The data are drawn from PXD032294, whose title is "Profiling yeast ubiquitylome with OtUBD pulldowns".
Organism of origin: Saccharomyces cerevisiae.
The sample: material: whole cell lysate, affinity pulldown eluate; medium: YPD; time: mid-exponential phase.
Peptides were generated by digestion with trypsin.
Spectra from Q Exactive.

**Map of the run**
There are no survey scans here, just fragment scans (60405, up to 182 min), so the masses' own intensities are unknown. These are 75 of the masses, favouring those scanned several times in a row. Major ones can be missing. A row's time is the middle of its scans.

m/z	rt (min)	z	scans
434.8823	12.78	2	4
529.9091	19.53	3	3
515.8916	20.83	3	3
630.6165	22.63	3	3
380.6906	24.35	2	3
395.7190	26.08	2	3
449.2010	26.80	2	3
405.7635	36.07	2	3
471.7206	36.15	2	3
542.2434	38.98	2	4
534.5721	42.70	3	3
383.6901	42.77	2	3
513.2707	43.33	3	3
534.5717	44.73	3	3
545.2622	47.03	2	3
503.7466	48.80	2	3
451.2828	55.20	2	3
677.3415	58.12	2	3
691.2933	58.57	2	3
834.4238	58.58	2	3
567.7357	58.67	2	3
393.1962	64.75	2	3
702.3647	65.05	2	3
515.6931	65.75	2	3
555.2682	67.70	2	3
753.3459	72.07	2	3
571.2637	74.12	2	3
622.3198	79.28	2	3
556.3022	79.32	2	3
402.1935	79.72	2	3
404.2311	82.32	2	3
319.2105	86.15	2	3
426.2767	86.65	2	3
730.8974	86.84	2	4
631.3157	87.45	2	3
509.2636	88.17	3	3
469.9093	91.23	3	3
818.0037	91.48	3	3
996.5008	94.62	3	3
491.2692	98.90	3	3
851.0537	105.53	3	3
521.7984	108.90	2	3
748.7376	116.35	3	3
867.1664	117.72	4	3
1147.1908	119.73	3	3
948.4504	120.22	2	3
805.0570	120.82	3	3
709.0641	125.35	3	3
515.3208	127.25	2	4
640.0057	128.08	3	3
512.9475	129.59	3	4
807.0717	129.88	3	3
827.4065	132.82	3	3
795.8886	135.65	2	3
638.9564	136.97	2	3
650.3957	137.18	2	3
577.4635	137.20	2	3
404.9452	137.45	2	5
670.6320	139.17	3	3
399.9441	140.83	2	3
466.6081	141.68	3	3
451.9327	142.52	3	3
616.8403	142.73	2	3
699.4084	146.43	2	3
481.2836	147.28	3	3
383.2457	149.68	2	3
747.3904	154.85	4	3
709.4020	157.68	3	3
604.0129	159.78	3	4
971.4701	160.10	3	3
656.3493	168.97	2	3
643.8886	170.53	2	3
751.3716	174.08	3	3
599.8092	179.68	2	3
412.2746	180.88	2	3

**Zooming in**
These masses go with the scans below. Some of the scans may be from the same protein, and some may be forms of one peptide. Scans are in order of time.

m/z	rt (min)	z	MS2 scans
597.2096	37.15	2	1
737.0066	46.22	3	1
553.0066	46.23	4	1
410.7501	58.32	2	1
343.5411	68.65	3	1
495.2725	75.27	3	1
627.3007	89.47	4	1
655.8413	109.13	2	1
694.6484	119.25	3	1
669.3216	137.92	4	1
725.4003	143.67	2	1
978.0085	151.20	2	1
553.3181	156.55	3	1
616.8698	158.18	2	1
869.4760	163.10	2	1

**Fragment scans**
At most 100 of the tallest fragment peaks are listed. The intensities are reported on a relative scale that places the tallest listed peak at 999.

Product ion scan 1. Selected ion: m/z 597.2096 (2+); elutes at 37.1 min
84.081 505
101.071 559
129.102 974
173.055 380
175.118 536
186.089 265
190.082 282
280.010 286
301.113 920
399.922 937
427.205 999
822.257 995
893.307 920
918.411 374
Ions assigned: 101.071 -> immonium Q | 173.055 -> b2+ | 175.118 -> y1+ | 301.113 -> b3+ | 427.205 -> y3+ | 822.257 -> y6+ | 893.307 -> y7+
Possible sequences:
- DGQAC[Methylthio]MDHDR - high, 99%

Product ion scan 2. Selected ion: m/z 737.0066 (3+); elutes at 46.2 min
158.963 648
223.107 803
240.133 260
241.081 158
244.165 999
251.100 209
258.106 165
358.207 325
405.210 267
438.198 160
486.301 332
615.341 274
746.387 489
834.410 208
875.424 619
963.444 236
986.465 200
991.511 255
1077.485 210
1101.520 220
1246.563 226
Ions assigned: 244.165 -> y2+ | 258.106 -> internal QE | 358.207 -> y3+ | 405.210 -> b3+ | 486.301 -> y4+ | 615.341 -> y5+ | 746.387 -> y6+ | 834.410 -> b7+ | 875.424 -> y7+ | 963.444 -> b8+ | 986.465 -> y8-NH3+ | 1077.485 -> b9+ | 1246.563 -> y10+
Possible sequences:
- KFEATQEENEQEMEKNPK - high, 99%

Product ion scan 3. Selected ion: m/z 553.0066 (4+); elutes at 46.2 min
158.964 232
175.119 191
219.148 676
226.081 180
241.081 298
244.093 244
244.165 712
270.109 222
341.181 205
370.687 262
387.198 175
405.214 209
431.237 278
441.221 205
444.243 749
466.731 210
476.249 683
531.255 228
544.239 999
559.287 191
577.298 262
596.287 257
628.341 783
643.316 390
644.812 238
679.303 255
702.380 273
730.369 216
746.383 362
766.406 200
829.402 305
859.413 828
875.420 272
The same neutral mass as scan 2, in a different charge state and at about the same time. The peaks in common include scan 2's b3+, y2+, y6+ and y7+.
Ions assigned: 244.165 -> y2+ | 341.181 -> y3-NH3+ | 387.198 -> b3-H2O+ | 405.214 -> b3+ | 476.249 -> b4+ | 559.287 -> b5-H2O+ | 577.298 -> b5+ | 679.303 -> y11-H2O++ | 746.383 -> y6+ | 875.420 -> y7+
Possible sequences:
- KFEATQEENEQEMEKNPK - fairly high, 90%

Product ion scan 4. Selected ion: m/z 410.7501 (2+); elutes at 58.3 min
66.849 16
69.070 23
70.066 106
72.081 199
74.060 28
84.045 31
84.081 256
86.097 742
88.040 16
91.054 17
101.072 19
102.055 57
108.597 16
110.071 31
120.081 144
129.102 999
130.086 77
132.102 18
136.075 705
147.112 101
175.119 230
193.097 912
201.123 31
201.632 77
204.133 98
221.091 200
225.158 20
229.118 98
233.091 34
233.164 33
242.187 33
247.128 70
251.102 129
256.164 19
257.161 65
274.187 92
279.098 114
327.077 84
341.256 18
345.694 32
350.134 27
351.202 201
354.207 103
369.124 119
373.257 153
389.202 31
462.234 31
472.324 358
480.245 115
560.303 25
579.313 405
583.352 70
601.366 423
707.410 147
Ions assigned: 72.081 -> immonium V | 84.045 -> immonium E-H2O | 84.081 -> immonium K-NH3 | 86.097 -> immonium L/I | 102.055 -> immonium E | 120.081 -> immonium F | 129.102 -> y1-H2O+ | 130.086 -> y1-NH3+ | 147.112 -> y1+ | 204.133 -> y2+ | 225.158 -> b2-NH3+ | 242.187 -> b2+ | 341.256 -> b3+ | 345.694 -> y6-NH3++ | 351.202 -> y3+ | 354.207 -> y6++ | 462.234 -> y4-H2O+ | 480.245 -> y4+ | 579.313 -> y5+ | 707.410 -> y6+
Possible sequences:
- IKVEFGK - high, 99%
Looks chimeric with: GYEVVVR (2+, m/z 411.23): 175.119 -> y1+ | 221.091 -> b2+ | 274.187 -> y2+ | 350.134 -> b3+ | 373.257 -> y3+ | 472.324 -> y4+ | 601.366 -> y5+

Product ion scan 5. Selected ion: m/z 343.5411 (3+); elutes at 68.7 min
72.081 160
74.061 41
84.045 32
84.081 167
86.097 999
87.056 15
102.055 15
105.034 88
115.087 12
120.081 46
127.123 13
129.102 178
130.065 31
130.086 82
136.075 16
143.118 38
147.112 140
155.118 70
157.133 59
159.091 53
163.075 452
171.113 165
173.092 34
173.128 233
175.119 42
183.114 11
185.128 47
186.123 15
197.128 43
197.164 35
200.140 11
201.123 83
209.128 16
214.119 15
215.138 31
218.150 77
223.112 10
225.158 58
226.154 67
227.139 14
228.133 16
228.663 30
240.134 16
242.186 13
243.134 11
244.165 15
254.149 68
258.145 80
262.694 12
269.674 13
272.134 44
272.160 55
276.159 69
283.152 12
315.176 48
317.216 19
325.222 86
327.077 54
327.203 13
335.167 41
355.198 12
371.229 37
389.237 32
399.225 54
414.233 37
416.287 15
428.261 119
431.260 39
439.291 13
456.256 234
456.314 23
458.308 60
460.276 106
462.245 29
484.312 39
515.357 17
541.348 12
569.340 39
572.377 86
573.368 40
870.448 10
Ions assigned: 74.061 -> y1++ | 84.045 -> immonium E-H2O | 84.081 -> immonium K-NH3 | 86.097 -> immonium L/I | 102.055 -> immonium E | 129.102 -> y1-H2O+ | 130.086 -> y1-NH3+ | 147.112 -> y1+ | 258.145 -> y2-H2O+ | 272.134 -> b2+ | 276.159 -> y2+ | 315.176 -> a3+ | 371.229 -> y3-H2O+ | 389.237 -> y3+ | 428.261 -> a4+ | 456.256 -> b4+ | 460.276 -> y4+ | 541.348 -> a5+ | 569.340 -> b5+
Possible sequences:
- RDALIAIEK - high, 99%

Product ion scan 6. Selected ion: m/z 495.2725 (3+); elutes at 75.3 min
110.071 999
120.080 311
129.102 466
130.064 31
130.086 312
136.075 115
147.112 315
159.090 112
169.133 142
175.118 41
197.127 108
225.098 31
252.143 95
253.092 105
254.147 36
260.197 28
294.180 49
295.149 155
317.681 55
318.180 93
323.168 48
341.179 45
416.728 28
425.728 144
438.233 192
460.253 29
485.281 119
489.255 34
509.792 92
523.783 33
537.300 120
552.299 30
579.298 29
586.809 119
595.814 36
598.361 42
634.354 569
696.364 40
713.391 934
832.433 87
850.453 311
Ions assigned: 110.071 -> immonium H | 120.080 -> immonium F | 129.102 -> y1-H2O+ | 130.086 -> y1-NH3+ | 147.112 -> y1+ | 169.133 -> internal PV-CO | 197.127 -> internal PV | 225.098 -> internal DH-CO | 253.092 -> internal DH | 254.147 -> internal PVG | 294.180 -> y2+ | 317.681 -> y6++ | 341.179 -> internal PVGS | 425.728 -> b7++ | 438.233 -> y4+ | 485.281 -> b4+ | 523.783 -> b9++ | 537.300 -> y5+ | 552.299 -> b10++ | 586.809 -> b11-H2O++ | 595.814 -> b11++ | 598.361 -> b5+ | 634.354 -> y6+ | 696.364 -> b6-NH3+ | 713.391 -> b6+ | 832.433 -> b7-H2O+ | 850.453 -> b7+
Possible sequences:
- RQSILDHPVGSFK - high, 99%

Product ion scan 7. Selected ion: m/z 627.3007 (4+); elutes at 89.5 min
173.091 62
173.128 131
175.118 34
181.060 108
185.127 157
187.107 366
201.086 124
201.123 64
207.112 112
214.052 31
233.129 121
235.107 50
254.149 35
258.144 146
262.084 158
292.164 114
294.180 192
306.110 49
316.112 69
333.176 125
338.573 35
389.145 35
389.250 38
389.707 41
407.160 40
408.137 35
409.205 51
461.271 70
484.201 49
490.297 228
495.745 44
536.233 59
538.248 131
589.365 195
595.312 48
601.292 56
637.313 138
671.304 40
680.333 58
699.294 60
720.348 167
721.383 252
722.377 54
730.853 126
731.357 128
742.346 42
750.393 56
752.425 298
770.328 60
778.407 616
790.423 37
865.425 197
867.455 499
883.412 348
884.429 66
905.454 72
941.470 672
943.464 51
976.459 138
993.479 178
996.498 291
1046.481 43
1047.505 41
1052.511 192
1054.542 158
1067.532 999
Ions assigned: 185.127 -> b2+ | 258.144 -> y2-H2O+ | 306.110 -> internal GTM[Oxidation] | 333.176 -> y3+ | 389.707 -> y7++ | 407.160 -> internal TGTM[Oxidation] | 408.137 -> internal EDY | 461.271 -> y4+ | 536.233 -> internal YKED | 601.292 -> y10++ | 680.333 -> y12++ | 720.348 -> b6+ | 721.383 -> y6+ | 730.853 -> y13++ | 731.357 -> y13++ isotope | 778.407 -> y7+ | 883.412 -> b7+ | 941.470 -> y8+ | 1046.481 -> b8+ | 1054.542 -> y9+
Possible sequences:
- IAYKEDYYTGTM[Oxidation]IYGPYKGEK - high, 99%
Looks chimeric with: SVAEDYVTTLR (2+, m/z 627.32): 175.118 -> y1+ | 187.107 -> b2+ | 389.250 -> y3+ | 490.297 -> y4+ | 589.365 -> y5+ | 752.425 -> y6+ | 867.455 -> y7+ | 996.498 -> y8+ | 1067.532 -> y9+

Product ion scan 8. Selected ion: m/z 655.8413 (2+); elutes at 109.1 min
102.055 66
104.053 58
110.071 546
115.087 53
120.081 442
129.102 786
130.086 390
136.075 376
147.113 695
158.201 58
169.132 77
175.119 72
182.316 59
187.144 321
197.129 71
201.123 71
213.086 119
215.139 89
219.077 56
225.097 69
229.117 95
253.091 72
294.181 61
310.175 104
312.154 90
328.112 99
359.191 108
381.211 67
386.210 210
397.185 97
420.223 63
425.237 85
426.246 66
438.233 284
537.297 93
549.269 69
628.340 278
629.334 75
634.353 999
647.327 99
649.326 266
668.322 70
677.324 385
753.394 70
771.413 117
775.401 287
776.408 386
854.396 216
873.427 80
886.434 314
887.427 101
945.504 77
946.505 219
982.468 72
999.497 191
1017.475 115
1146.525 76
Against scan 6, the neutral mass is about 173.13 Da lighter. Shared peaks include that scan's y1+, y2+, y4+, y5+ and y6+. Shifted by that mass: scan 6's b4+ to 312.154 (b3+ here), b5+ to 425.237 (b4+ here), b7+ to 677.324 (b6+ here).
Ions assigned: 110.071 -> immonium H | 120.081 -> immonium F | 129.102 -> y1-H2O+ | 130.086 -> y1-NH3+ | 147.113 -> y1+ | 169.132 -> internal PV-CO | 197.129 -> internal PV | 201.123 -> internal SI | 225.097 -> internal DH-CO | 229.117 -> internal LD | 253.091 -> internal DH | 294.181 -> y2+ | 312.154 -> b3+ | 381.211 -> y3+ | 386.210 -> y7++ | 420.223 -> y4-H2O+ | 425.237 -> b4+ | 438.233 -> y4+ | 537.297 -> y5+ | 634.353 -> y6+ | 647.327 -> precursor-NH3++ | 649.326 -> a6+ | 677.324 -> b6+ | 753.394 -> y7-H2O+ | 771.413 -> y7+ | 886.434 -> y8+
Possible sequences:
- [Gln->pyro-Glu]-QSILDHPVGSFK - high, 99%

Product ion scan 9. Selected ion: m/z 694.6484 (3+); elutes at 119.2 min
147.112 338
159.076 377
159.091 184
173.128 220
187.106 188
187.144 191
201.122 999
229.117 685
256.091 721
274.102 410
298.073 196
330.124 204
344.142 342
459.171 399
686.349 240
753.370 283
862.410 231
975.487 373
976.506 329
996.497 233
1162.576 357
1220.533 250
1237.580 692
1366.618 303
Ions assigned: 147.112 -> y1+ | 159.076 -> b2+ | 201.122 -> y2-NH3+ | 229.117 -> internal DL | 256.091 -> b3-H2O+ | 274.102 -> b3+ | 344.142 -> internal DLD | 459.171 -> internal DLDD | 862.410 -> y7+ | 975.487 -> y8+ | 1220.533 -> b11+ | 1237.580 -> y10+ | 1366.618 -> y11+
Possible sequences:
- ASDLDDVEFDLTNHEYAK - fairly high, 90%

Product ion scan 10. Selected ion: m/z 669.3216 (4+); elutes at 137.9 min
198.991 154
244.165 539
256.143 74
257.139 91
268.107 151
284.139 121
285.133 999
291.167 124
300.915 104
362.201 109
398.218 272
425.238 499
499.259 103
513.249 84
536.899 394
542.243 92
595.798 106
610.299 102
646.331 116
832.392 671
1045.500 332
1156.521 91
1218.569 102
Ions assigned: 256.143 -> internal PW-CO | 257.139 -> a2+ | 284.139 -> internal PW | 285.133 -> b2+ | 291.167 -> y3+ | 362.201 -> y4+ | 398.218 -> b3+ | 499.259 -> y5+ | 513.249 -> b4+ | 646.331 -> y6+ | 832.392 -> y8+ | 1045.500 -> y10+ | 1156.521 -> y11-NH3+ | 1218.569 -> b10+
Possible sequences:
- FHLDSDDKLFPWQNVGEFHASGK - fairly high, 90%

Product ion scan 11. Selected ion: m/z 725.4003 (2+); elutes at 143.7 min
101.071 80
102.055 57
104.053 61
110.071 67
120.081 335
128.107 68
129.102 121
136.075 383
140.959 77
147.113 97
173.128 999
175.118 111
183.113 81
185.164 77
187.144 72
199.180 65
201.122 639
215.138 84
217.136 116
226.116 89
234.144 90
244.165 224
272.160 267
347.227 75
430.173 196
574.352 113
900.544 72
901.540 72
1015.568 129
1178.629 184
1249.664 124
Ions assigned: 129.102 -> y1-H2O+ | 136.075 -> immonium Y | 147.113 -> y1+ | 173.128 -> a2+ | 183.113 -> b2-H2O+ | 201.122 -> b2+ | 234.144 -> y2+ | 244.165 -> a3+ | 272.160 -> b3+ | 347.227 -> y3+ | 574.352 -> y5+ | 900.544 -> y8+ | 901.540 -> y8+ isotope | 1015.568 -> y9+ | 1178.629 -> y10+ | 1249.664 -> y11+
Possible sequences:
- TVAYDNVINLLSK - high, 99%

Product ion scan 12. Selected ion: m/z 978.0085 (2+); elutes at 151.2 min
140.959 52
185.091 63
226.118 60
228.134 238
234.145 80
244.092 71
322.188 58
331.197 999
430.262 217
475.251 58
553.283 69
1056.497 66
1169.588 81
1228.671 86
Ions assigned: 185.091 -> internal PS | 228.134 -> b2+ | 234.145 -> y2+ | 244.092 -> internal NE | 331.197 -> y3+ | 430.262 -> y4+ | 1228.671 -> y11+
Possible sequences:
- INEPSWNETIEVLVPSK - fairly high, 90%

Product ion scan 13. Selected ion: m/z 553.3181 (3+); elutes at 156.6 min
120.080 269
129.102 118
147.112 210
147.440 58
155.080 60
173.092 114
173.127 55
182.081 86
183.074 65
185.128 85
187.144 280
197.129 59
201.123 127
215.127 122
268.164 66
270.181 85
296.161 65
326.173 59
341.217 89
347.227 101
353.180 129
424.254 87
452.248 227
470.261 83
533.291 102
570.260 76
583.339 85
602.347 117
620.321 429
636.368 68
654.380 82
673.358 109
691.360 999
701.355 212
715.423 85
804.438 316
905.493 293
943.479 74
Ions assigned: 129.102 -> y1-H2O+ | 147.112 -> y1+ | 173.092 -> a2+ | 173.127 -> internal VT-CO | 183.074 -> b2-H2O+ | 185.128 -> internal AI | 201.123 -> internal VT | 270.181 -> internal IGV | 296.161 -> b3-H2O+ | 341.217 -> internal AIGV | 347.227 -> y3+ | 353.180 -> b4-H2O+ | 452.248 -> b5-H2O+ | 470.261 -> b5+ | 533.291 -> y5+ | 583.339 -> b6+ | 620.321 -> y6+ | 636.368 -> b7-H2O+ | 654.380 -> b7+ | 673.358 -> y7-H2O+ | 691.360 -> y7+ | 804.438 -> y8+ | 905.493 -> y9+
Possible sequences:
- EAIGVLAVTIASADSLK - high, 99%

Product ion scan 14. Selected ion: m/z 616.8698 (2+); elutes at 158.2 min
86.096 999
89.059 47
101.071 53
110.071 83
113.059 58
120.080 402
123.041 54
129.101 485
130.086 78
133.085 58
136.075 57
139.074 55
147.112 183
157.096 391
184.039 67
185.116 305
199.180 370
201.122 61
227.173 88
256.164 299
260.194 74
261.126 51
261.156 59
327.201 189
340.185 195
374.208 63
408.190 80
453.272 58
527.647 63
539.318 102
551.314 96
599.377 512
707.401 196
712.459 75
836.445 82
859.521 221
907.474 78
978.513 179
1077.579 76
Ions assigned: 86.096 -> immonium L/I | 120.080 -> immonium F | 129.101 -> y1-H2O+ | 130.086 -> y1-NH3+ | 147.112 -> y1+ | 199.180 -> a2+ | 227.173 -> b2+ | 260.194 -> y2+ | 261.126 -> internal LM[Oxidation] | 261.156 -> internal FL | 340.185 -> internal PIE | 374.208 -> b3+ | 408.190 -> internal LM[Oxidation]F | 551.314 -> y9-H2O++ | 599.377 -> y5+ | 712.459 -> y6+ | 859.521 -> y7+
Possible sequences:
- LLM[Oxidation]FLPIELK - high, 99%

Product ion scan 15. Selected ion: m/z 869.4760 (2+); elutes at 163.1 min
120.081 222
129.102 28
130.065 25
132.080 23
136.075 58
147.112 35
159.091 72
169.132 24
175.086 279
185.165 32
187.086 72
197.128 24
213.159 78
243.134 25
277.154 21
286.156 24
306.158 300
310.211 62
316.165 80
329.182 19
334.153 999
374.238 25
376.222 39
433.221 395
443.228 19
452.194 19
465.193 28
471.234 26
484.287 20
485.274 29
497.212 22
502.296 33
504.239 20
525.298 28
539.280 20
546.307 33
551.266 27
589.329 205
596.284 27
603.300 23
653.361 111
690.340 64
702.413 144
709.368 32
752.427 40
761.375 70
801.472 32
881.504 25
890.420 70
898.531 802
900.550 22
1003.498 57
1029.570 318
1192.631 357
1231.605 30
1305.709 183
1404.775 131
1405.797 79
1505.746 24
Ions assigned: 120.081 -> immonium F | 129.102 -> y1-H2O+ | 136.075 -> immonium Y | 147.112 -> y1+ | 159.091 -> immonium W | 169.132 -> internal PV-CO | 185.165 -> internal VI-CO | 197.128 -> internal PV | 213.159 -> internal VI | 277.154 -> internal IY | 286.156 -> internal WV | 306.158 -> a2+ | 310.211 -> internal PVL | 329.182 -> internal LSQ | 334.153 -> b2+ | 374.238 -> y3+ | 376.222 -> internal VIY | 433.221 -> b3+ | 484.287 -> y4-H2O+ | 485.274 -> y4-NH3+ | 502.296 -> y4+ | 525.298 -> internal PVLSQ | 546.307 -> b4+ | 589.329 -> y5+ | 653.361 -> y11++ | 702.413 -> y6+ | 709.368 -> b5+ | 801.472 -> y7+ | 881.504 -> y8-NH3+ | 898.531 -> y8+ | 1029.570 -> y9+ | 1192.631 -> y10+ | 1305.709 -> y11+ | 1404.775 -> y12+
Possible sequences:
- FWVIYMPVLSQQVK - high, 99%

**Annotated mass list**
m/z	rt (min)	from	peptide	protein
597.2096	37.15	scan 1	DGQAC[Methylthio]MDHDR	CDC60
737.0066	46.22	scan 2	KFEATQEENEQEMEKNPK	TCB3
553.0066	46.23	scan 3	KFEATQEENEQEMEKNPK	TCB3
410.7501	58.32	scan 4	IKVEFGK	TCB3
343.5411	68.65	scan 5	RDALIAIEK	CDC60
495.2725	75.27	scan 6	RQSILDHPVGSFK	AVT1
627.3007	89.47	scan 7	IAYKEDYYTGTM[Oxidation]IYGPYKGEK	CDC60
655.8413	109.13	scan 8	[Gln->pyro-Glu]-QSILDHPVGSFK	AVT1
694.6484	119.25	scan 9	ASDLDDVEFDLTNHEYAK	CSF1
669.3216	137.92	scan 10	FHLDSDDKLFPWQNVGEFHASGK	TCB3
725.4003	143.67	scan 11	TVAYDNVINLLSK	CSF1
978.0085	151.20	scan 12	INEPSWNETIEVLVPSK	TCB3
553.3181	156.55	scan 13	EAIGVLAVTIASADSLK	TCB3
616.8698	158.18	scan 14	LLM[Oxidation]FLPIELK	CSF1
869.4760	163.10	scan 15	FWVIYMPVLSQQVK	TCB3

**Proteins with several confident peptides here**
- Scans 1, 5 and 7: 3 peptides of Leucine--tRNA ligase, cytoplasmic (CDC60, P26637). These scans cover residues 13-21, 258-267 and 482-502 of its 1090 residues.
- Scans 2, 3, 4, 10, 12, 13 and 15: 6 peptides of Tricalbin-3 (TCB3, Q03640). These scans cover residues 162-184, 286-299, 405-411, 488-504, 707-723 and 957-974 of its 1545 residues.
- Scans 6 and 8: 2 peptides of Vacuolar amino acid transporter 1 (AVT1, P47082). These scans cover residues 48-60 of its 602 residues.
- Scans 9, 11 and 14: 3 peptides of Protein CSF1 (CSF1, Q12150). These scans cover residues 146-158, 220-229 and 358-375 of its 2958 residues.